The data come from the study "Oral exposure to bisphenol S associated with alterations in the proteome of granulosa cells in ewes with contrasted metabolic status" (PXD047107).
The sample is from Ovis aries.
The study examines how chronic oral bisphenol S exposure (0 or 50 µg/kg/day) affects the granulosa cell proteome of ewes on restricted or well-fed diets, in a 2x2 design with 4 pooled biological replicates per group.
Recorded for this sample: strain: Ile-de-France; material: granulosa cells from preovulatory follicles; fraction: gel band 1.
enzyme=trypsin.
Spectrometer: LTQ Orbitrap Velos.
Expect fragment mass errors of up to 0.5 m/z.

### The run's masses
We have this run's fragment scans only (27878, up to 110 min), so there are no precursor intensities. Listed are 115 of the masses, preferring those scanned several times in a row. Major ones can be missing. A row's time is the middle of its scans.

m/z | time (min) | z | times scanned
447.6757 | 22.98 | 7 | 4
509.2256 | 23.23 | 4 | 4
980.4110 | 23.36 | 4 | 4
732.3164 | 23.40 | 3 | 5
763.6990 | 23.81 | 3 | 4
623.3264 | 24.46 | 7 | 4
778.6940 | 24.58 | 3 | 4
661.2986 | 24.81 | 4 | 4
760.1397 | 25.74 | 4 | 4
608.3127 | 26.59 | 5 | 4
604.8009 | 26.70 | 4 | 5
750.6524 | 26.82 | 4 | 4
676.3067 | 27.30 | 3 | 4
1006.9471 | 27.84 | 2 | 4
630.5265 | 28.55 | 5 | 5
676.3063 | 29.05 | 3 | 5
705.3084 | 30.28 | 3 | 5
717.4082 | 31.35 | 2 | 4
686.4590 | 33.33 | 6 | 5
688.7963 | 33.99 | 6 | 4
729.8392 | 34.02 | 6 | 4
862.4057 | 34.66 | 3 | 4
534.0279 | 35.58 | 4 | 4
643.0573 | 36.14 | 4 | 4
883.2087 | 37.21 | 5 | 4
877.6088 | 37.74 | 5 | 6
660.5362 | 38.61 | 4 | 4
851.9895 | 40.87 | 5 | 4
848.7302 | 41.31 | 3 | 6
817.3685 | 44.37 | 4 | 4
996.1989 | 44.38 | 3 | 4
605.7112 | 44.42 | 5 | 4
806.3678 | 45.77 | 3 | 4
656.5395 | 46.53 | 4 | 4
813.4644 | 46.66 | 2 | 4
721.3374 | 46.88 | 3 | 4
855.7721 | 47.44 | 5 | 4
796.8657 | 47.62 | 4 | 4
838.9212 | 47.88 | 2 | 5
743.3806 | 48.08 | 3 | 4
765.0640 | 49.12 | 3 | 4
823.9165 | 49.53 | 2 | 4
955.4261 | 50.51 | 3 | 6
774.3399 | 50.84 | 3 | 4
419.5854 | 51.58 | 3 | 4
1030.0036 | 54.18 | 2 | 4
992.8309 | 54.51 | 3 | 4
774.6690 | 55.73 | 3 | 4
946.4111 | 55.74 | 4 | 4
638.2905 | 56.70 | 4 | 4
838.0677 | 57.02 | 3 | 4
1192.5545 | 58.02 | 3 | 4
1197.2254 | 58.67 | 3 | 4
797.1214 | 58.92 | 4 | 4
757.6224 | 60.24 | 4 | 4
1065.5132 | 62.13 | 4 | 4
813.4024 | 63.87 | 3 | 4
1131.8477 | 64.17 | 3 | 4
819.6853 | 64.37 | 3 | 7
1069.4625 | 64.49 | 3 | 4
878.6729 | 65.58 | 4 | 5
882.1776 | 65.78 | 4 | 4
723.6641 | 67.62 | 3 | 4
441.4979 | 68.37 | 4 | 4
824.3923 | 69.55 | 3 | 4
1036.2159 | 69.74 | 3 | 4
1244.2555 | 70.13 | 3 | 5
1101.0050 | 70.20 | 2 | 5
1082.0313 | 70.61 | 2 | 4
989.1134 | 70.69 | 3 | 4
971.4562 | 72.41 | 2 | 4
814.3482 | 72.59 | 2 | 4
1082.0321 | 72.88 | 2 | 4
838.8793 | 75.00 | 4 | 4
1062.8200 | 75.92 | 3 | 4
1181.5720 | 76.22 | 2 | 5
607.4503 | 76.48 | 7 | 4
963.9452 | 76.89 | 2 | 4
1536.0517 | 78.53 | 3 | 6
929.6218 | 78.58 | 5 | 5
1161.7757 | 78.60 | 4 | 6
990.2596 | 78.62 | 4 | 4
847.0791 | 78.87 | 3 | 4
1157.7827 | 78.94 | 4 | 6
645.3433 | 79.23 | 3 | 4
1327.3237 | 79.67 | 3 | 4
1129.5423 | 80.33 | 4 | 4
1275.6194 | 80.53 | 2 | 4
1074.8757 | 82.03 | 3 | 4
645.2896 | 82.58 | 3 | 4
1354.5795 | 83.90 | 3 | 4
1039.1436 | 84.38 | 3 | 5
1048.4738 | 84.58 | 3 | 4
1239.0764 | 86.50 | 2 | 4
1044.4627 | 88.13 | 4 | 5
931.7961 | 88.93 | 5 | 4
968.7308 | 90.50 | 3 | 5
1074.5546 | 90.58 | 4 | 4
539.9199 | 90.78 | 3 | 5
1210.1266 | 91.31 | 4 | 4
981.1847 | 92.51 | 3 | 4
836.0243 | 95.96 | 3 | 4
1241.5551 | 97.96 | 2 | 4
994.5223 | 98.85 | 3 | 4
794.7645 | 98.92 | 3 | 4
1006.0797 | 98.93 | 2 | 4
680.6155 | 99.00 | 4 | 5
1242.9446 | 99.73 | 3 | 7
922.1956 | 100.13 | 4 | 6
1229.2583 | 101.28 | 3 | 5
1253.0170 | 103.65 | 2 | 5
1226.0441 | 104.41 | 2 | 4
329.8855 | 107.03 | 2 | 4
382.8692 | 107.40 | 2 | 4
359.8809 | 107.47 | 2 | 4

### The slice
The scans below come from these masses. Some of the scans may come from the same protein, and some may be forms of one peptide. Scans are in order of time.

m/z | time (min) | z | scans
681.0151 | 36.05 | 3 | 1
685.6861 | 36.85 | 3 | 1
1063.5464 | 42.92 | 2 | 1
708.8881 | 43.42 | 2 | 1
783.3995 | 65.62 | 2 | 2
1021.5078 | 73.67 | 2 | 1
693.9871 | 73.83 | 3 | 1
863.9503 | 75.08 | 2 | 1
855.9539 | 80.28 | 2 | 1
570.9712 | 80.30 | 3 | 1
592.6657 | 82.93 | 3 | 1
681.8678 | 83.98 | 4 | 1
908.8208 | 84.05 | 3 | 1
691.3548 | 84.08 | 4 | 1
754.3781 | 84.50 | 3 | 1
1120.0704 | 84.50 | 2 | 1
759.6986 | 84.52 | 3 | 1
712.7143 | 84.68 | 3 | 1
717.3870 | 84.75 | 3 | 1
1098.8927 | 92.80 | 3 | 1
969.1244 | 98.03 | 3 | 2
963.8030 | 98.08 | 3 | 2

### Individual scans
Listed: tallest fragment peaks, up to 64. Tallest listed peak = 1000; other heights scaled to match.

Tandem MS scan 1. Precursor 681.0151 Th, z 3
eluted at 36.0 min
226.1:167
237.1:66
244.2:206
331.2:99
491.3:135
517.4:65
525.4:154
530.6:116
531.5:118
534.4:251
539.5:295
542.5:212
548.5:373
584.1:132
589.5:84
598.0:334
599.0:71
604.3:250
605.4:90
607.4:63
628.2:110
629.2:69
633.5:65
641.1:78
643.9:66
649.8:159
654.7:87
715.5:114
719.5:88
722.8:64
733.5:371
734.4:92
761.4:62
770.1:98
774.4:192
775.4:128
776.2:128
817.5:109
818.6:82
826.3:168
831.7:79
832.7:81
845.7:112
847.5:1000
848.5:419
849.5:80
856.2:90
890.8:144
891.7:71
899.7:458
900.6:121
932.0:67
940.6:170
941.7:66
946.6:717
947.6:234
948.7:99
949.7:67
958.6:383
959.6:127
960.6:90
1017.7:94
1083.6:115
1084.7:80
Top candidate: GSVFLRNPSHVNELC[Carbamidomethyl]SPK
Chance of being right: 99%
From: C4a anaphylatoxin (JEQ12_010475, A0A836CVH6)
Interpreted peaks: 847.5 = y7, 946.6 = y8, 899.7 = y15++ or b16++, 848.5 = y7 isotope, 958.6 = b9, 548.5 = b10++, 733.5 = y6, 598.0 = b11++, 539.5 = b10-H2O++, 604.3 = y5, 947.6 = y8 isotope, 542.5 = y9++, 244.2 = y2 or b3, 774.4 = b7, 826.3 = y14++, 226.1 = b3-H2O or y2-H2O, 491.3 = y4, 959.6 = b9 isotope, 1083.6 = y9, 331.2 = y3, 734.4 = y6 isotope, 605.4 = y5 isotope, 856.2 = b15++, 719.5 = b13++, 1084.7 = y9 isotope

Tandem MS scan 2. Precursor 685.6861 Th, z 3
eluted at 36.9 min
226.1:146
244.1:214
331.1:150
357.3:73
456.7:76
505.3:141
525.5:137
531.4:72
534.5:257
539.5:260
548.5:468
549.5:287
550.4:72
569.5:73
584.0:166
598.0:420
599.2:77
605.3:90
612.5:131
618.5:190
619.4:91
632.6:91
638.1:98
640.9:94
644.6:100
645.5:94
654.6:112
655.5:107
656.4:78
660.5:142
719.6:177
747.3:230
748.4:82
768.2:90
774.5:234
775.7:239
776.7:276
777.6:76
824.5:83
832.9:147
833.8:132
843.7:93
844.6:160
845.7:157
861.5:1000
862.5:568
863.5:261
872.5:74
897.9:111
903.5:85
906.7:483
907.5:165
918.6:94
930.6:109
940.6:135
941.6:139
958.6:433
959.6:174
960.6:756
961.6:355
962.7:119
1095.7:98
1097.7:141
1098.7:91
Against scan 1, this peptide measures about 14.01 Da heavier. Recurring here: scan 1's b7, b9, b10++, b11++, b13++ and y3. Moved by the same mass: that scan's y4 to 505.3, y5 to 618.5, y6 to 747.3, y7 to 861.5, y8 to 960.6.
Top candidate: GSVFLRNPSHVNELC[Propionamide]SPK
Chance of being right: 75%
Runners-up: other (25%)
From: C4a anaphylatoxin (JEQ12_010475, A0A836CVH6), if the peptide is right
Interpreted peaks: 861.5 = y7, 960.6 = y8, 862.5 = y7 isotope, 906.7 = y15++ or b16++, 548.5 = b10++, 958.6 = b9, 598.0 = b11++, 961.6 = y8 isotope, 776.7 = y13++, 539.5 = b10-H2O++, 774.5 = b7, 747.3 = y6, 244.1 = y2 or b3, 618.5 = y5, 719.6 = b13++, 959.6 = b9 isotope, 331.1 = y3, 832.9 = y14++, 226.1 = b3-H2O or y2-H2O, 660.5 = b6, 1097.7 = y9, 505.3 = y4, 940.6 = b9-H2O, 638.1 = y16+++, 1095.7 = b10, 619.4 = y5 isotope, 1098.7 = y9 isotope, 748.4 = y6 isotope

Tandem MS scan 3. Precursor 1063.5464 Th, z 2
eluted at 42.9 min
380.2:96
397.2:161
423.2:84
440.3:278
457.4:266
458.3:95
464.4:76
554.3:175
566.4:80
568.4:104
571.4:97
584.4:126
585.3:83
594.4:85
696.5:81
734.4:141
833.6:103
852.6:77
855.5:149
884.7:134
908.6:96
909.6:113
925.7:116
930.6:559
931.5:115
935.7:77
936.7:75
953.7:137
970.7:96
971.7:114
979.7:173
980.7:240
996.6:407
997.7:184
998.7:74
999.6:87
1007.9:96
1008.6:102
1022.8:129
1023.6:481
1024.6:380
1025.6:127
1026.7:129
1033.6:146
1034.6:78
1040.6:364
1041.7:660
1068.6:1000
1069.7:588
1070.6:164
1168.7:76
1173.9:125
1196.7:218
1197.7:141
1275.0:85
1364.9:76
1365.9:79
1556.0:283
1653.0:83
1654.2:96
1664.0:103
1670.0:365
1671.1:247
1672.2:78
Top candidate: RGHLFLQTDQPVYNPGQR
Chance of being right: 99%
From: C4a anaphylatoxin (JEQ12_010475, A0A836CVH6)
Interpreted peaks: 1068.6 = b9, 1069.7 = b9 isotope, 930.6 = y8, 1670.0 = b14, 1040.6 = a9 or y9-H2O, 1556.0 = b13, 440.3 = y4-NH3, 457.4 = y4, 1671.1 = b14 isotope, 1196.7 = b10, 554.3 = y5-NH3, 734.4 = y6, 1197.7 = b10 isotope, 953.7 = b8, 925.7 = a8, 931.5 = y8 isotope, 833.6 = y7, 571.4 = y5, 458.3 = y4 isotope, 594.4 = b5-NH3, 696.5 = a6, 852.6 = b7, 935.7 = b8-H2O, 1364.9 = a12, 464.4 = b4, 1168.7 = a10

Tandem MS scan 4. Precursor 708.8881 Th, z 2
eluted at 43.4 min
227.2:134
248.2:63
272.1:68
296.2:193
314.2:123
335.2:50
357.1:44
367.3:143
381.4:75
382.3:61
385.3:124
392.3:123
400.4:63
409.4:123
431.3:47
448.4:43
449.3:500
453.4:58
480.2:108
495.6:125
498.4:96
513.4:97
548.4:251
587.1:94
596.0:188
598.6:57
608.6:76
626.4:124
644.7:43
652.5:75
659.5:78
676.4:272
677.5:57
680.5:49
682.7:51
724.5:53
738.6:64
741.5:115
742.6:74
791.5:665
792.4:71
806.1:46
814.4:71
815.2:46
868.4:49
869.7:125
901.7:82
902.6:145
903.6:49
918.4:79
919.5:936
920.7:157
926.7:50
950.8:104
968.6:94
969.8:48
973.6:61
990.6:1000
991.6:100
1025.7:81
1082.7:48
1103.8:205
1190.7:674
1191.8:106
Top candidate: ILSLAQDQVGGSTK
Chance of being right: 99%
From: a variant or close relative of C4a anaphylatoxin (JEQ12_010475, A0A836CVH6)
Interpreted peaks: 990.6 = y10, 919.5 = y9, 1190.7 = y12, 791.5 = y8, 449.3 = y5, 676.4 = y7, 548.4 = y6, 1103.8 = y11, 296.2 = b3-H2O, 596.0 = y12++, 920.7 = y9 isotope, 902.6 = y9-NH3, 227.2 = b2, 869.7 = b8, 626.4 = b6, 409.4 = b4-H2O, 314.2 = b3, 392.3 = y4, 741.5 = b7, 1191.8 = y12 isotope, 991.6 = y10 isotope, 498.4 = b5, 968.6 = b9, 1025.7 = b10, 608.6 = b6-H2O, 652.5 = y13++, 792.4 = y8 isotope, 248.2 = y2, 677.5 = y7 isotope, 598.6 = a6, 724.5 = b7-NH3, 335.2 = y3, 903.6 = y9-NH3 isotope, 969.8 = b9 isotope, 1082.7 = b11, 431.3 = y5-H2O

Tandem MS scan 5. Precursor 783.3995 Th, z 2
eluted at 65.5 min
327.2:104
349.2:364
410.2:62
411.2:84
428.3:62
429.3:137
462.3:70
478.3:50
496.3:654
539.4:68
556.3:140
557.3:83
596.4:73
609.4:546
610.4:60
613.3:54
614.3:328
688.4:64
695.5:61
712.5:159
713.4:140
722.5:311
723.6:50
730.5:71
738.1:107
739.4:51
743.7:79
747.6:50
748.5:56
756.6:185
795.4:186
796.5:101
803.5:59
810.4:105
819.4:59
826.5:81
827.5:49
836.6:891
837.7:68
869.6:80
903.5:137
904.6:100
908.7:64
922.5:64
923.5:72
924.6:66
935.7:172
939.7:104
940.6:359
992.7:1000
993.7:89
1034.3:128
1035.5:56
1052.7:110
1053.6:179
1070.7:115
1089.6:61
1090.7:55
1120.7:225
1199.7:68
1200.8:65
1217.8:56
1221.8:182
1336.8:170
Top candidate: QTDTQGVNLLFSSR
Chance of being right: 99%
From: C4a anaphylatoxin (JEQ12_010475, A0A836CVH6)
Interpreted peaks: 992.7 = y9, 836.6 = y7, 496.3 = y4, 609.4 = y5, 349.2 = y3, 940.6 = b9-NH3, 614.3 = b6-NH3, 722.5 = y6, 1120.7 = y10, 1221.8 = y11, 1053.6 = b10-NH3, 935.7 = y8, 1336.8 = y12, 712.5 = b7-H2O, 556.3 = b5-H2O, 429.3 = b4-NH3, 1070.7 = b10, 1052.7 = b10-H2O, 327.2 = b3-H2O, 993.7 = y9 isotope, 826.5 = b8-H2O, 730.5 = b7, 837.7 = y7 isotope, 1199.7 = b11-H2O, 428.3 = b4-H2O, 610.4 = y5 isotope, 819.4 = y7-NH3, 1217.8 = b11, 613.3 = b6-H2O, 723.6 = y6 isotope, 478.3 = y4-H2O

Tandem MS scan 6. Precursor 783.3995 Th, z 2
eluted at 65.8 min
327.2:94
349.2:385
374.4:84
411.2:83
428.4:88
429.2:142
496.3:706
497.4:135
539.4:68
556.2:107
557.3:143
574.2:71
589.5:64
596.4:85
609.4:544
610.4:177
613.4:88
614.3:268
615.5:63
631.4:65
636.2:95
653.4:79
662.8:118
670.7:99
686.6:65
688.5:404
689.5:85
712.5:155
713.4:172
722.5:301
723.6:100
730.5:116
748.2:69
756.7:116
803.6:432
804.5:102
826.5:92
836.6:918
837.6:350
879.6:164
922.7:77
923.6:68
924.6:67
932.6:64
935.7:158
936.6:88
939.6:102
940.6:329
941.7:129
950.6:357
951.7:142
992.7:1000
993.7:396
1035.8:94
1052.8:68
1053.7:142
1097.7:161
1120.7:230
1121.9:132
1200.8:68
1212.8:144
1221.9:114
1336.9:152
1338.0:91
Same precursor as scan 5 and at about the same time. Shared peaks include scan 5's y5, y6, y7, y8, y9, y10, y11 and y12.
Top candidate: QTDTQGVNLLFSSR
Chance of being right: 99%
From: C4a anaphylatoxin (JEQ12_010475, A0A836CVH6)
Interpreted peaks: 992.7 = y9, 836.6 = y7, 496.3 = y4, 609.4 = y5, 993.7 = y9 isotope, 349.2 = y3, 837.6 = y7 isotope, 940.6 = b9-NH3, 722.5 = y6, 614.3 = b6-NH3, 1120.7 = y10, 610.4 = y5 isotope, 713.4 = b7-NH3, 935.7 = y8, 712.5 = b7-H2O, 1336.9 = y12, 557.3 = b5-NH3, 429.2 = b4-NH3, 1053.7 = b10-NH3, 497.4 = y4 isotope, 1121.9 = y10 isotope, 941.7 = b9-NH3 isotope, 730.5 = b7, 1221.9 = y11, 939.6 = b9-H2O, 723.6 = y6 isotope, 327.2 = b3-H2O, 826.5 = b8-H2O, 1338.0 = y12 isotope, 936.6 = y8 isotope, 428.4 = b4-H2O, 613.4 = b6-H2O, 1052.8 = b10-H2O, 1200.8 = b11-NH3, 631.4 = b6, 615.5 = b6-NH3 isotope

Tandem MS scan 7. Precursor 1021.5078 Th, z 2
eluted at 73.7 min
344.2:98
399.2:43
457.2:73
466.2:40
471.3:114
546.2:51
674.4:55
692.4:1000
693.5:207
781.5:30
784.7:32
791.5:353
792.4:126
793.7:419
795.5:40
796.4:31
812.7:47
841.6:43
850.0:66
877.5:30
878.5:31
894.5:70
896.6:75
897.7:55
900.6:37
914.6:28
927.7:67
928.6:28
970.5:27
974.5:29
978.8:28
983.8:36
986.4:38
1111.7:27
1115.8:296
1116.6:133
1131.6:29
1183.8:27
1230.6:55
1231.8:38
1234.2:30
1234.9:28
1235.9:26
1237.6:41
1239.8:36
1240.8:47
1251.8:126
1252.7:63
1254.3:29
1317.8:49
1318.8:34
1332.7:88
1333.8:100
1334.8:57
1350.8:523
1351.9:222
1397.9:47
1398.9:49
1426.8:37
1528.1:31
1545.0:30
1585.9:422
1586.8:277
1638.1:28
Top candidate: TLEIPGNSDPNIVPEGDFK
Chance of being right: 99%
From: a variant or close relative of C4a anaphylatoxin (JEQ12_010475, A0A836CVH6)
Interpreted peaks: 692.4 = y6, 1350.8 = b13, 1585.9 = y15, 793.7 = y15++, 791.5 = y7, 1115.8 = y10, 1586.8 = y15 isotope, 1351.9 = b13 isotope, 693.5 = y6 isotope, 1116.6 = y10 isotope, 1251.8 = b12, 792.4 = y7 isotope, 1333.8 = b13-NH3, 344.2 = b3, 1332.7 = b13-H2O, 457.2 = b4, 927.7 = b9, 850.0 = y16++, 1252.7 = b12 isotope, 1334.8 = b13-NH3 isotope, 674.4 = y6-H2O, 1230.6 = y11, 1317.8 = y12, 795.5 = b8-NH3, 466.2 = y4, 1231.8 = y11 isotope, 1318.8 = y12 isotope, 928.6 = b9 isotope, 914.6 = y17++

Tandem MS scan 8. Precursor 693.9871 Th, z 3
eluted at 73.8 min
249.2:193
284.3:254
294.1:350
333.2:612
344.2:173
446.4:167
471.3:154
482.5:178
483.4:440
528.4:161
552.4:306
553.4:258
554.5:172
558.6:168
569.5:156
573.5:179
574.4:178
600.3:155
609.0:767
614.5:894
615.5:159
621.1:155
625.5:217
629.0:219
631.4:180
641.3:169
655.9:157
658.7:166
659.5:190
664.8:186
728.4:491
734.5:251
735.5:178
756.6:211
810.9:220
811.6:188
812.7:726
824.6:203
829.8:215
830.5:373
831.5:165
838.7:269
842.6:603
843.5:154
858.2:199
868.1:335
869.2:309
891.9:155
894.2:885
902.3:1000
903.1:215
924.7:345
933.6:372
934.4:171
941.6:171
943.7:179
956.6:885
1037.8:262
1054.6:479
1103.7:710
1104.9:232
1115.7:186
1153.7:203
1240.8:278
Relative to scan 7, this peptide measures about 37.94 Da heavier. The peaks in common include that scan's b3. Shifted by that mass, divided by the ion's charge: scan 7's y15++ to 812.7, y17++ to 933.6.
Top candidate: TLEIPGNSDPNIVPEGDFK + a calcium ion in place of two protons (+37.947 Da) (site open)
Chance of being right: 90%
From: a variant or close relative of C4a anaphylatoxin (JEQ12_010475, A0A836CVH6)
Interpreted peaks: 894.2 = b17++, 812.7 = y15++, 933.6 = y17++, 294.1 = y2, 344.2 = b3

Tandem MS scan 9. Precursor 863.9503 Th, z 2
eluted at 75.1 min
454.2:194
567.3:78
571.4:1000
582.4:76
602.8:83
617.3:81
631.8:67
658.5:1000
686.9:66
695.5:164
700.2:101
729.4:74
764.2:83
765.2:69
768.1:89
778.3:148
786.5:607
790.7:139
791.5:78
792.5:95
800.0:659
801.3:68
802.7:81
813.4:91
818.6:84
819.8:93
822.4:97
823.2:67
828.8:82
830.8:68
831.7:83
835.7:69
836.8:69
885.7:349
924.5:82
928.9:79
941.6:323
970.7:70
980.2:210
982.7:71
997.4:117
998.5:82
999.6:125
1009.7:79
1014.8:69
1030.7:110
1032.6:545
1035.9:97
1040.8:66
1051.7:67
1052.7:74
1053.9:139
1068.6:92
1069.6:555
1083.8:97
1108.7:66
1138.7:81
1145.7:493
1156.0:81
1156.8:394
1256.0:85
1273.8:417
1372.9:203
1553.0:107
Top candidate: GAPEVQLM[Oxidation]VQSPWLR
Chance of being right: 99%
From: C4a anaphylatoxin (JEQ12_010475, A0A836CVH6)
Interpreted peaks: 658.5 = y5, 571.4 = y4, 800.0 = y13++, 786.5 = y6, 1069.6 = b10, 1032.6 = y8, 1145.7 = y9, 1273.8 = y10, 1156.8 = b11, 885.7 = y7, 941.6 = b9, 1372.9 = y11, 454.2 = b5, 695.5 = b7, 1553.0 = b14, 924.5 = b9-NH3, 1138.7 = b11-H2O, 582.4 = b6, 1052.7 = b10-NH3, 1014.8 = y8-H2O, 835.7 = y14++, 1051.7 = b10-H2O, 686.9 = y11++

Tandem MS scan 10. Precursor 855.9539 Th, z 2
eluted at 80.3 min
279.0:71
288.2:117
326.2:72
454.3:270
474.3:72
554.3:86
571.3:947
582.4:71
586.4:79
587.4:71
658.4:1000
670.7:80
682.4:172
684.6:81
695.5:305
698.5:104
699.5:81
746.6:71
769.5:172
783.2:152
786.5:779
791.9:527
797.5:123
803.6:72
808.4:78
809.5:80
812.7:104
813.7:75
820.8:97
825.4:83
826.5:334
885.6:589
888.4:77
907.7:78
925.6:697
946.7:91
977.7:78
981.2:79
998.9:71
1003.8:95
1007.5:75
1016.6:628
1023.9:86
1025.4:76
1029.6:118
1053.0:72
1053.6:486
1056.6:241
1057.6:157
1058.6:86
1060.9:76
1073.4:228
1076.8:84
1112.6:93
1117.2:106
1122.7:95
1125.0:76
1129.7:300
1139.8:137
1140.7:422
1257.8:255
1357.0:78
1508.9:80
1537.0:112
Relative to scan 9, this peptide measures about 15.99 Da lighter. Recurring here: scan 9's b5, b6, b7, y4, y5, y6 and y7. Shifted by that mass: that scan's b9 to 925.6, b10 to 1053.6, b11 to 1140.7, b14 to 1537.0, y8 to 1016.6.
Top candidate: GAPEVQLMVQSPWLR
Chance of being right: 99%
From: C4a anaphylatoxin (JEQ12_010475, A0A836CVH6)
Interpreted peaks: 658.4 = y5, 571.3 = y4, 786.5 = y6, 925.6 = b9, 1016.6 = y8, 885.6 = y7, 791.9 = y13++, 1053.6 = b10, 1140.7 = b11, 826.5 = b8, 695.5 = b7, 1129.7 = y9, 454.3 = b5, 1257.8 = y10, 769.5 = y6-NH3, 783.2 = y13-H2O++, 288.2 = y2, 1537.0 = b14, 1122.7 = b11-H2O, 1112.6 = y9-NH3 or a11, 554.3 = a6 or y4-NH3, 1508.9 = a14, 809.5 = b8-NH3, 808.4 = b8-H2O, 907.7 = b9-H2O, 474.3 = y3, 582.4 = b6

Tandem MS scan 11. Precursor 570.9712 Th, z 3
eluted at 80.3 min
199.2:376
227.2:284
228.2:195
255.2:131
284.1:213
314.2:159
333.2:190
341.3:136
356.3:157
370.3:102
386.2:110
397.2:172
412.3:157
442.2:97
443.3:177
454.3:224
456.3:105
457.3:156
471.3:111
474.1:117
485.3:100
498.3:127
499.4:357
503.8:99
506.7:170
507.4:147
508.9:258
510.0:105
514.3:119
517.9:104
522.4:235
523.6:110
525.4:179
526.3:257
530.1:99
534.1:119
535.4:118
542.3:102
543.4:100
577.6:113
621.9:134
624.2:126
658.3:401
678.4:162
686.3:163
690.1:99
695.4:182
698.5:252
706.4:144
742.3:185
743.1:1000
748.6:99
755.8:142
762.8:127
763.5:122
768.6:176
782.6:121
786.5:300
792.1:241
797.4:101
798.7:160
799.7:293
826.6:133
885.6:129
The same neutral mass as scan 10, at another charge and at about the same time. Shared peaks include that scan's b5, b7, b8, y5, y6, y7 and y13++.
Top candidate: GAPEVQLMVQSPWLR
Chance of being right: 99%
From: C4a anaphylatoxin (JEQ12_010475, A0A836CVH6)
Interpreted peaks: 743.1 = y12++, 658.3 = y5, 786.5 = y6, 508.9 = y8++, 792.1 = y13++, 454.3 = b5, 695.4 = b7, 443.3 = y7++, 826.6 = b8, 885.6 = y7, 456.3 = y3-H2O

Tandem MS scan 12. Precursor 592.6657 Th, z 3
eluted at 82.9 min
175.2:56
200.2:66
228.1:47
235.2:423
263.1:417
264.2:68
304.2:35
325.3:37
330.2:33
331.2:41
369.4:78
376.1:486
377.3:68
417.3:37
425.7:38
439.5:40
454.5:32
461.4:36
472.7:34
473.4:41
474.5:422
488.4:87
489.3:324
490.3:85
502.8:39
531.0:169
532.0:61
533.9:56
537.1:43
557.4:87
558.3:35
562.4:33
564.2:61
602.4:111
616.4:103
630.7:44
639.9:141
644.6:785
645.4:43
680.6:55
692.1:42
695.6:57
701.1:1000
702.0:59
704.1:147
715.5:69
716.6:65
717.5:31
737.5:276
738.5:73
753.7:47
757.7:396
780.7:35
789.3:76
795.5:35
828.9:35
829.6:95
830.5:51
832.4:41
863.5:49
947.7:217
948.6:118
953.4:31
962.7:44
Top candidate: DFILLNLPIPHEQAR
Chance of being right: 99%
From: C4a anaphylatoxin (JEQ12_010475, A0A836CVH6)
Interpreted peaks: 701.1 = y12++, 644.6 = y11++, 376.1 = b3, 235.2 = a2, 474.5 = y8++, 263.1 = b2, 757.7 = y13++, 489.3 = b4, 737.5 = y6, 947.7 = y8, 531.0 = y9++, 948.6 = y8 isotope, 602.4 = b5, 829.6 = b7, 490.3 = b4 isotope, 738.5 = y6 isotope, 377.3 = b3 isotope, 175.2 = y1, 830.5 = b7 isotope, 228.1 = y2-H2O, 425.7 = y7++

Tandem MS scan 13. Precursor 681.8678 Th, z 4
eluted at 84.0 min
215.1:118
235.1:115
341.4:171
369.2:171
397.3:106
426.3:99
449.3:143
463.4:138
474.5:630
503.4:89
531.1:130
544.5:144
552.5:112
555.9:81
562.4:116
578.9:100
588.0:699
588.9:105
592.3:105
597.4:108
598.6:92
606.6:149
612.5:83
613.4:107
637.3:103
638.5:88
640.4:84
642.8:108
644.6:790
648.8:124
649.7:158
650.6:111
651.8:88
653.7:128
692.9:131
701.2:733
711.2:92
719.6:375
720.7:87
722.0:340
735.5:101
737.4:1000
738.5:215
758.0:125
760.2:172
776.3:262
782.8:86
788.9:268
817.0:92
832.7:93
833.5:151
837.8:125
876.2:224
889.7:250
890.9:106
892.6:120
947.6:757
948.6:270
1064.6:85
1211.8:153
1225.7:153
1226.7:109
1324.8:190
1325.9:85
Against scan 12, this peptide measures about 948.47 Da heavier. Recurring here: that scan's y6, y8, y8++, y9++, y11++ and y12++. Moved by the same mass: that scan's b2 to 1211.8 (b11 here), b3 to 1324.8 (b12 here).
Top candidate: VDFSLSSGRDFILLNLPIPHEQAR
Chance of being right: 99%
From: C4a anaphylatoxin (JEQ12_010475, A0A836CVH6)
Interpreted peaks: 737.4 = y6, 644.6 = y11++, 947.6 = y8, 701.2 = y12++, 588.0 = y10++, 474.5 = y8++, 719.6 = b13++, 722.0 = y19+++, 948.6 = y8 isotope, 788.9 = y21+++, 776.3 = b14++, 889.7 = b16++, 876.2 = y23+++, 738.5 = y6 isotope, 1324.8 = b12, 1211.8 = b11, 606.6 = b11++, 544.5 = b5-H2O, 449.3 = b4, 531.1 = y9++, 837.8 = y22+++, 215.1 = b2, 562.4 = b5, 503.4 = y4, 1064.6 = b10, 1325.9 = b12 isotope, 640.4 = y5

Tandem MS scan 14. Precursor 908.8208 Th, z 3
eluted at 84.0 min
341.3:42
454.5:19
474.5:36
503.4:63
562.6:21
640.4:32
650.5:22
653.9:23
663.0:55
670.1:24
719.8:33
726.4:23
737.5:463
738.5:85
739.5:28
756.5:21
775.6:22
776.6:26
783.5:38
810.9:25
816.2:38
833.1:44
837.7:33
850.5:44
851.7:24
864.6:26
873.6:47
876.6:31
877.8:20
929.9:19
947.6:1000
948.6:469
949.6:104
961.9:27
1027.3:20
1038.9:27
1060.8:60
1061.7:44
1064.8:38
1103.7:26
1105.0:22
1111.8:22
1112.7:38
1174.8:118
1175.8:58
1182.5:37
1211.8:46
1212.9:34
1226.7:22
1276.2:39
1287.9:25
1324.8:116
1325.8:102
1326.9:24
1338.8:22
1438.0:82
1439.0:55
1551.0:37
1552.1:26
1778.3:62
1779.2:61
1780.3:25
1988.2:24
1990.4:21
The same neutral mass as scan 13, in a different charge state and at about the same time. The peaks in common include that scan's b10, b11, b12, y4, y5, y6, y8 and y8++.
Top candidate: VDFSLSSGRDFILLNLPIPHEQAR
Chance of being right: 99%
From: C4a anaphylatoxin (JEQ12_010475, A0A836CVH6)
Interpreted peaks: 947.6 = y8, 948.6 = y8 isotope, 737.5 = y6, 1174.8 = y10, 1324.8 = b12, 1325.8 = b12 isotope, 738.5 = y6 isotope, 1438.0 = b13, 503.4 = y4, 1778.3 = b16, 1779.2 = b16 isotope, 1060.8 = y9, 1175.8 = y10 isotope, 1439.0 = b13 isotope, 663.0 = b12++, 1211.8 = b11, 850.5 = y7, 833.1 = b15++, 1061.7 = y9 isotope, 1064.8 = b10, 1551.0 = b14, 1182.5 = y21++, 474.5 = y8++, 1212.9 = b11 isotope, 640.4 = y5, 1038.9 = y18++, 1552.1 = b14 isotope, 1287.9 = y11, 1988.2 = b18, 851.7 = y7 isotope, 1111.8 = b20++, 562.6 = b5

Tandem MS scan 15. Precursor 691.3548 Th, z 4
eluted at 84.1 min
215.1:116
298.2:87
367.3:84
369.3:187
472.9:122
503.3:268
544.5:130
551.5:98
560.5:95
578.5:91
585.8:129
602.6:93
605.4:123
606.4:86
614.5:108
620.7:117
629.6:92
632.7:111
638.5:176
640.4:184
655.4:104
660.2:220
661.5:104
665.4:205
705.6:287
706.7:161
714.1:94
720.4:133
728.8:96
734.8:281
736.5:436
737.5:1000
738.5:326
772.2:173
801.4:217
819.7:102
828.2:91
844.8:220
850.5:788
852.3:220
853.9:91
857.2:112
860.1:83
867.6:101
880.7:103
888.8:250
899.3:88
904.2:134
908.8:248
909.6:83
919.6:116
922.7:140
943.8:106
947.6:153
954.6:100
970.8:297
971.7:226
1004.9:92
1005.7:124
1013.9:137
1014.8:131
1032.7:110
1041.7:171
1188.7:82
Compared with scan 13, this peptide measures about 37.95 Da heavier. The peaks in common include scan 13's b2, y4, y5, y6 and y8. Moved by the same mass, divided by the ion's charge: that scan's b16++ to 908.8.
Top candidate: VDFSLSSGRDFILLNLPIPHEQAR with a calcium ion in place of two protons (+37.947 Da); the site is not settled
Chance of being right: 90%
From: C4a anaphylatoxin (JEQ12_010475, A0A836CVH6)
Interpreted peaks: 737.5 = y6, 850.5 = y7, 736.5 = b7, 503.3 = y4, 908.8 = b16++, 852.3 = b15++, 640.4 = y5, 947.6 = y8, 1013.9 = b18++ or y17++, 215.1 = b2

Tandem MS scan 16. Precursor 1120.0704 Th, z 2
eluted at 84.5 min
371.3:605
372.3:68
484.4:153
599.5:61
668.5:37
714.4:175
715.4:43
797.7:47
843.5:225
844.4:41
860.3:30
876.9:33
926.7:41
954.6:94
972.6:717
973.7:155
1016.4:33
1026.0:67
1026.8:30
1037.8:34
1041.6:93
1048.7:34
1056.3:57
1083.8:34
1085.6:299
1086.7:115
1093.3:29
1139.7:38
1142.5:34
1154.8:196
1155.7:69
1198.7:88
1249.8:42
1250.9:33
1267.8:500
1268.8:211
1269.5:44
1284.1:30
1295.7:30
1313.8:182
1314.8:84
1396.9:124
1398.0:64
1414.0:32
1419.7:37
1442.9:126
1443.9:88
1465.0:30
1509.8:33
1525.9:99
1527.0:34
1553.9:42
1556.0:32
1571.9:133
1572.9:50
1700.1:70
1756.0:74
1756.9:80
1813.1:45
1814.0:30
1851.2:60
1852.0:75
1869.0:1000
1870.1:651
Top candidate: ALELLQEEDLIEEDDIPVR
Chance of being right: 99%
From: a variant or close relative of C4a anaphylatoxin (JEQ12_010475, A0A836CVH6)
Interpreted peaks: 1869.0 = b16, 972.6 = y8, 1870.1 = b16 isotope, 371.3 = y3, 1267.8 = b11, 1085.6 = y9, 843.5 = y7, 1268.8 = b11 isotope, 1154.8 = b10, 1313.8 = y11, 714.4 = y6, 973.7 = y8 isotope, 484.4 = y4, 1571.9 = y13, 1442.9 = y12, 1396.9 = b12, 1086.7 = y9 isotope, 1525.9 = b13, 954.6 = y8-H2O or y16-H2O++, 1041.6 = b9, 1198.7 = y10, 1443.9 = y12 isotope, 1314.8 = y11 isotope, 1756.9 = b15 isotope, 1852.0 = b16-NH3, 1756.0 = b15, 1700.1 = y14, 1155.7 = b10 isotope, 372.3 = y3 isotope, 1398.0 = b12 isotope, 599.5 = y5, 1572.9 = y13 isotope, 797.7 = b7, 1813.1 = y15, 715.4 = y6 isotope, 1249.8 = b11-H2O, 1553.9 = y13-H2O, 926.7 = b8, 844.4 = y7 isotope, 668.5 = b6, 1527.0 = b13 isotope, 1295.7 = y11-H2O, 1814.0 = y15 isotope

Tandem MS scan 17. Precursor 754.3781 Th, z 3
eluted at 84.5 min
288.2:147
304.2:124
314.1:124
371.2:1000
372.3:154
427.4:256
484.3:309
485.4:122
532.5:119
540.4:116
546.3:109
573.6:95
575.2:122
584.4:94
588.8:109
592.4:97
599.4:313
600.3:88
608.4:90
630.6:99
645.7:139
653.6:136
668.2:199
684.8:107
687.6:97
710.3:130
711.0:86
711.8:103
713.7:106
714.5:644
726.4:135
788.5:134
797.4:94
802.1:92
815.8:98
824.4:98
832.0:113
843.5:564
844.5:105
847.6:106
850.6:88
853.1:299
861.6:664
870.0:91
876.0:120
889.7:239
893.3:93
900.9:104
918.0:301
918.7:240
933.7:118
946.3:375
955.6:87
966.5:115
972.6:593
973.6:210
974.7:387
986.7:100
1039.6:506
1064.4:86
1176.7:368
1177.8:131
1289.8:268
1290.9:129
Relative to scan 16, this peptide measures about 21.99 Da heavier. The peaks in common include scan 16's y3, y4, y5, y6, y7 and y8. Moved by the same mass: scan 16's b10 to 1176.7, b11 to 1289.8.
Top candidate: ALELLQEEDLIEEDDIPVR plus a sodium ion in place of a proton (+21.982 Da), site not determined
Chance of being right: 90%
From: a variant or close relative of C4a anaphylatoxin (JEQ12_010475, A0A836CVH6)
Interpreted peaks: 371.2 = y3, 861.6 = y14++, 714.5 = y6, 972.6 = y8, 843.5 = y7, 974.7 = y16++, 946.3 = b16++, 1176.7 = b10, 599.4 = y5, 484.3 = y4, 918.0 = y15++, 1289.8 = b11, 427.4 = b4, 889.7 = b15++, 973.6 = y8 isotope, 372.3 = y3 isotope, 645.7 = b11++, 1177.8 = b10 isotope, 710.3 = b12++, 1290.9 = b11 isotope, 314.1 = b3, 485.4 = y4 isotope, 532.5 = b9++, 540.4 = b5, 832.0 = b14++, 588.8 = b10++, 844.5 = y7 isotope, 797.4 = y13++ or b7, 600.3 = y5 isotope

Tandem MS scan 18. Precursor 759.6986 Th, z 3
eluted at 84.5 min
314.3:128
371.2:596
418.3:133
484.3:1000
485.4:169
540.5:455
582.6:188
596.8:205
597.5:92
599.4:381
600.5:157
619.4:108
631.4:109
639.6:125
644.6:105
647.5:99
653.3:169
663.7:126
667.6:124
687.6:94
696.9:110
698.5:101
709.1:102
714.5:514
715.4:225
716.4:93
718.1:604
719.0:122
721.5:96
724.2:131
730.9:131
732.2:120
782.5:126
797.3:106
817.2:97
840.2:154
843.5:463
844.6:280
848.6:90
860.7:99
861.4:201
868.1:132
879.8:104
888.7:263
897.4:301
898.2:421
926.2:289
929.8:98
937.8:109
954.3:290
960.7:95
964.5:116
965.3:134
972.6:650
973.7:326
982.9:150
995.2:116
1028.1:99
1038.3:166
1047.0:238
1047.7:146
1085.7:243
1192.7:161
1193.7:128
Compared with scan 16, the neutral mass is about 37.95 Da heavier. Recurring here: scan 16's y3, y4, y5, y6, y7, y8 and y9. Moved by the same mass: scan 16's b8 to 964.5, b10 to 1192.7.
Top candidate: ALELLQEEDLIEEDDIPVR and a calcium ion in place of two protons (+37.947 Da), position not fixed by the fragments
Chance of being right: 90%
From: a variant or close relative of C4a anaphylatoxin (JEQ12_010475, A0A836CVH6)
Interpreted peaks: 484.3 = y4, 972.6 = y8, 718.1 = b12++, 371.2 = y3, 714.5 = y6, 843.5 = y7, 540.5 = b5 or b9++, 599.4 = y5, 973.7 = y8 isotope, 897.4 = b15++, 954.3 = b16++, 926.2 = y15++, 844.6 = y7 isotope, 1085.7 = y9, 1047.0 = y17++, 715.4 = y6 isotope, 653.3 = b11++, 485.4 = y4 isotope, 1192.7 = b10, 600.5 = y5 isotope, 840.2 = b14++, 982.9 = y16++, 314.3 = b3, 1193.7 = b10 isotope, 782.5 = b13++, 964.5 = b8, 644.6 = b11-H2O++, 709.1 = b12-H2O++

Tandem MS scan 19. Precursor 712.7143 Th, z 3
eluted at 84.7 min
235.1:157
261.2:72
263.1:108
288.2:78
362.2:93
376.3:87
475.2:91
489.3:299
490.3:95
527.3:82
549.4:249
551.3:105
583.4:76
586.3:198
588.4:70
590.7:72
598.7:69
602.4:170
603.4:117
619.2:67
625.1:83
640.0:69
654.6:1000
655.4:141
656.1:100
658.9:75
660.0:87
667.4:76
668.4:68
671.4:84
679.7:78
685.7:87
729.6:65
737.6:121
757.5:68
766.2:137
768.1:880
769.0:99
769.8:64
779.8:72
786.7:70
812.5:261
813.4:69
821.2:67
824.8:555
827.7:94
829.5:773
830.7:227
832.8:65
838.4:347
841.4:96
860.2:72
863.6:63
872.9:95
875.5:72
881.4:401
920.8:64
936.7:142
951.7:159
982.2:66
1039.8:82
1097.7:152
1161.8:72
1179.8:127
Top candidate: DFILLNLPIPHEQASLC[Carbamidomethyl]R
Chance of being right: 90%
From: a variant or close relative of C4a anaphylatoxin (JEQ12_010475, A0A836CVH6)
Interpreted peaks: 654.6 = y11++, 768.1 = y13++, 829.5 = b7, 824.8 = y14++, 881.4 = y15++, 489.3 = b4, 812.5 = b7-NH3, 549.4 = y9++, 830.7 = b7 isotope, 602.4 = b5, 235.1 = a2, 1097.7 = y9, 766.2 = b13++, 263.1 = b2, 490.3 = b4 isotope, 376.3 = b3, 1039.8 = b9, 813.4 = b7-NH3 isotope

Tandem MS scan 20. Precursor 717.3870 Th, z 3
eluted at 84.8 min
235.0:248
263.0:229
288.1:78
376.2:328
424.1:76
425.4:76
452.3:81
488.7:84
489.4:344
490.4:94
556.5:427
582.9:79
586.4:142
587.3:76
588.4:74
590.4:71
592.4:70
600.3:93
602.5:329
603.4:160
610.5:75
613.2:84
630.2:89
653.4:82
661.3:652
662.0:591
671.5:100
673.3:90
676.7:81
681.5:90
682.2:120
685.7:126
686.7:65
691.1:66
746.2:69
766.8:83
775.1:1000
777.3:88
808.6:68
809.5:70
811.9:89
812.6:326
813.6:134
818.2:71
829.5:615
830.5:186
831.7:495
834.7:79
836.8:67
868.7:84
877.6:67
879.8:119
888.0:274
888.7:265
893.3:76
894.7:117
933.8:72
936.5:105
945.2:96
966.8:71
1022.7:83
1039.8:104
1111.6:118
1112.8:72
Top candidate: DFILLNLPIPHE[Methyl]QASLC[Carbamidomethyl]R
Chance of being right: 40%
Runners-up: other (60%)
From: a variant or close relative of C4a anaphylatoxin (JEQ12_010475, A0A836CVH6), if the peptide is right
Interpreted peaks: 775.1 = y13++, 661.3 = y11++, 829.5 = b7, 831.7 = y14++, 556.5 = y9++, 489.4 = b4, 602.5 = b5, 376.2 = b3, 888.0 = y15++, 263.0 = b2, 830.5 = b7 isotope, 603.4 = b5 isotope, 1111.6 = y9, 1039.8 = b9, 490.4 = b4 isotope, 630.2 = y16+++, 613.2 = y10++, 1112.8 = y9 isotope, 808.6 = b14++, 877.6 = y7

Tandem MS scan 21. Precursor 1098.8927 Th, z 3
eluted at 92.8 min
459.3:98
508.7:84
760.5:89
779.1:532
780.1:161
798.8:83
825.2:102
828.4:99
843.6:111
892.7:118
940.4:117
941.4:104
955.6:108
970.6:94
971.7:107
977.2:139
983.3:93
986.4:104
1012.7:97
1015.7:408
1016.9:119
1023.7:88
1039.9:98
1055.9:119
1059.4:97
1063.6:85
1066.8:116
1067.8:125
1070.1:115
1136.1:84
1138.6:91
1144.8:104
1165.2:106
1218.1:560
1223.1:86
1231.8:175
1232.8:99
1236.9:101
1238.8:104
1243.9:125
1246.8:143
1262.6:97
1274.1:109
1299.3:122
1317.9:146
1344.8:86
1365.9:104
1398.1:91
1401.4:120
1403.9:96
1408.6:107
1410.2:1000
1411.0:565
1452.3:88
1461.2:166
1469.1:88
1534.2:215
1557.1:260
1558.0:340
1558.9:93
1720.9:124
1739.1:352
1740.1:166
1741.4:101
Top candidate: EVFTPSSIFQDNFLIPDISEPGTWKISAR
Chance of being right: 99%
From: a variant or close relative of C4a anaphylatoxin (JEQ12_010475, A0A836CVH6)
Interpreted peaks: 1410.2 = y25++, 779.1 = y14++, 1015.7 = y9, 1739.1 = b15, 1557.1 = y14, 1534.2 = y27++, 1231.8 = y11, 1740.1 = b15 isotope, 1317.9 = y23++, 1016.9 = y9 isotope, 843.6 = b8-H2O or y7-H2O, 1144.8 = y10, 1365.9 = b12, 1232.8 = y11 isotope, 459.3 = b4-H2O, 760.5 = y6, 1344.8 = y12, 508.7 = y9++

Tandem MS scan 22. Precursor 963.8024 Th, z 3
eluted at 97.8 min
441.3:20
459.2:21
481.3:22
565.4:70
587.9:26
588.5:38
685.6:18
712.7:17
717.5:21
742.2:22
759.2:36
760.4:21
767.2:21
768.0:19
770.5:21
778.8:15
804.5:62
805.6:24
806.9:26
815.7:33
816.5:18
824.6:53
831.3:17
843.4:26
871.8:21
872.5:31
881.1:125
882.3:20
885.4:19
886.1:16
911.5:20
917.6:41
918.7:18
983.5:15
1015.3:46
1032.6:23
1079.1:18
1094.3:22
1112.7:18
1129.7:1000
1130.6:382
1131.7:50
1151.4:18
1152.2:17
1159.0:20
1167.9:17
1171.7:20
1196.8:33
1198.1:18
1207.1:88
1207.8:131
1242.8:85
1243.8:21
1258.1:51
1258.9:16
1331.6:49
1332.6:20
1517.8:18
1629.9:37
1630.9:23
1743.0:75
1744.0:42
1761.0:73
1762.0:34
Top candidate: EVFTPSSIFQDNFLIPDISEPGTWK + a sodium ion in place of a proton (+21.982 Da) (site open)
Chance of being right: 90%
From: a variant or close relative of C4a anaphylatoxin (JEQ12_010475, A0A836CVH6)
Interpreted peaks: 1129.7 = y10, 1130.6 = y10 isotope, 881.1 = b15++, 1207.1 = y21++, 1242.8 = y11, 1743.0 = b15-H2O, 1761.0 = b15, 565.4 = y10++, 804.5 = y7, 824.6 = b14++, 1258.1 = y22++, 1331.6 = y23++, 1015.3 = y17++, 1744.0 = b15-H2O isotope, 917.6 = y8, 588.5 = y5, 1629.9 = b14-H2O, 759.2 = b13-H2O++, 1762.0 = b15 isotope, 815.7 = b14-H2O++, 805.6 = y7 isotope, 1630.9 = b14-H2O isotope, 1032.6 = y9, 1243.8 = y11 isotope, 717.5 = y6, 918.7 = y8 isotope

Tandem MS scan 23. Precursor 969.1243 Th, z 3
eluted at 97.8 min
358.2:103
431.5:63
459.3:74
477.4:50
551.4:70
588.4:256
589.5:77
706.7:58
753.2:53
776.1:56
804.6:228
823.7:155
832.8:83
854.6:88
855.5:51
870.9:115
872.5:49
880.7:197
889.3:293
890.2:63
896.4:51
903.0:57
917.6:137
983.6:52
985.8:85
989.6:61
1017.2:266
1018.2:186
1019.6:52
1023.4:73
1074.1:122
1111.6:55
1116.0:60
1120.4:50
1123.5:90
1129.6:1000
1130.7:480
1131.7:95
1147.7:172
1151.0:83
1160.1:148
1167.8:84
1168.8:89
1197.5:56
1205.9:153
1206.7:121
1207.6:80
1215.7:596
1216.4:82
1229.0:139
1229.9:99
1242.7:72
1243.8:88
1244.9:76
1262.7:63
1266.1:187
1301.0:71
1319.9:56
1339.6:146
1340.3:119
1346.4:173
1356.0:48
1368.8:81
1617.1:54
Compared with scan 22, the neutral mass is about 15.97 Da heavier. The peaks in common include scan 22's y5, y7, y8, y10 and y11. Moved by the same mass, divided by the ion's charge: that scan's b14++ to 832.8, b15++ to 889.3, y17++ to 1023.4, y22++ to 1266.1, y23++ to 1339.6.
Top candidate: EVFTPSSIFQDNFLIPDISEPGTWK with a calcium ion in place of two protons (+37.947 Da); the site is not settled
Chance of being right: 90%
From: a variant or close relative of C4a anaphylatoxin (JEQ12_010475, A0A836CVH6)
Interpreted peaks: 1129.6 = y10, 1130.7 = y10 isotope, 889.3 = b15++, 588.4 = y5, 804.6 = y7, 1266.1 = y22++, 823.7 = b14-H2O++, 1339.6 = y23++, 917.6 = y8, 358.2 = b3-H2O, 1123.5 = y19++, 832.8 = b14++, 589.5 = y5 isotope, 1023.4 = y17++, 1242.7 = y11, 776.1 = b13++, 1111.6 = y10-H2O, 1617.1 = y14, 477.4 = b4, 1356.0 = y12

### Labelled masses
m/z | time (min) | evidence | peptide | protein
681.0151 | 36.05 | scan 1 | GSVFLRNPSHVNELC[Carbamidomethyl]SPK | C4a anaphylatoxin (A0A836CVH6)
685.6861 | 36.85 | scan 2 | GSVFLRNPSHVNELC[Propionamide]SPK (uncertain) | C4a anaphylatoxin (A0A836CVH6), if the peptide is right
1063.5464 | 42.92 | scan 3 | RGHLFLQTDQPVYNPGQR | C4a anaphylatoxin (A0A836CVH6)
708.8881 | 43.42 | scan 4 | ILSLAQDQVGGSTK | a variant or close relative of C4a anaphylatoxin (A0A836CVH6)
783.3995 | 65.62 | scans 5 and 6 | QTDTQGVNLLFSSR | C4a anaphylatoxin (A0A836CVH6)
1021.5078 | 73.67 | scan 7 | TLEIPGNSDPNIVPEGDFK | a variant or close relative of C4a anaphylatoxin (A0A836CVH6)
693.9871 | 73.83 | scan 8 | TLEIPGNSDPNIVPEGDFK with a calcium ion in place of two protons (+37.947 Da); the site is not settled | a variant or close relative of C4a anaphylatoxin (A0A836CVH6)
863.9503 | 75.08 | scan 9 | GAPEVQLM[Oxidation]VQSPWLR | C4a anaphylatoxin (A0A836CVH6)
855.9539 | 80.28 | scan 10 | GAPEVQLMVQSPWLR | C4a anaphylatoxin (A0A836CVH6)
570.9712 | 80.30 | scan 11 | GAPEVQLMVQSPWLR | C4a anaphylatoxin (A0A836CVH6)
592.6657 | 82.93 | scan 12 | DFILLNLPIPHEQAR | C4a anaphylatoxin (A0A836CVH6)
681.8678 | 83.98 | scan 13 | VDFSLSSGRDFILLNLPIPHEQAR | C4a anaphylatoxin (A0A836CVH6)
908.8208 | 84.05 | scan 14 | VDFSLSSGRDFILLNLPIPHEQAR | C4a anaphylatoxin (A0A836CVH6)
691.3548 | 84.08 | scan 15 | VDFSLSSGRDFILLNLPIPHEQAR, carrying a calcium ion in place of two protons (+37.947 Da) at an undetermined site | C4a anaphylatoxin (A0A836CVH6)
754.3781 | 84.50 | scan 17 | ALELLQEEDLIEEDDIPVR with a sodium ion in place of a proton (+21.982 Da); the site is not settled | a variant or close relative of C4a anaphylatoxin (A0A836CVH6)
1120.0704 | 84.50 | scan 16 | ALELLQEEDLIEEDDIPVR | a variant or close relative of C4a anaphylatoxin (A0A836CVH6)
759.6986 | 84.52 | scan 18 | ALELLQEEDLIEEDDIPVR, carrying a calcium ion in place of two protons (+37.947 Da) at an undetermined site | a variant or close relative of C4a anaphylatoxin (A0A836CVH6)
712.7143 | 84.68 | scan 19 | DFILLNLPIPHEQASLC[Carbamidomethyl]R | a variant or close relative of C4a anaphylatoxin (A0A836CVH6)
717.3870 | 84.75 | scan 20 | DFILLNLPIPHE[Methyl]QASLC[Carbamidomethyl]R (only a guess) | a variant or close relative of C4a anaphylatoxin (A0A836CVH6), if the peptide is right
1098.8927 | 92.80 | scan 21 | EVFTPSSIFQDNFLIPDISEPGTWKISAR | a variant or close relative of C4a anaphylatoxin (A0A836CVH6)
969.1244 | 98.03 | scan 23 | EVFTPSSIFQDNFLIPDISEPGTWK and a calcium ion in place of two protons (+37.947 Da), position not fixed by the fragments | a variant or close relative of C4a anaphylatoxin (A0A836CVH6)
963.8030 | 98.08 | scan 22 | EVFTPSSIFQDNFLIPDISEPGTWK with a sodium ion in place of a proton (+21.982 Da) (unlocalised) | a variant or close relative of C4a anaphylatoxin (A0A836CVH6)

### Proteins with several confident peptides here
- Scans 1, 3, 4, 5, 6, 7, 8, 9, 10, 11, 12, 13, 14, 15, 16, 17, 18, 19, 21, 22 and 23: 12 peptides of C4a anaphylatoxin (JEQ12_010475, A0A836CVH6) or of its close relatives. Scans 2 and 20 may belong here too.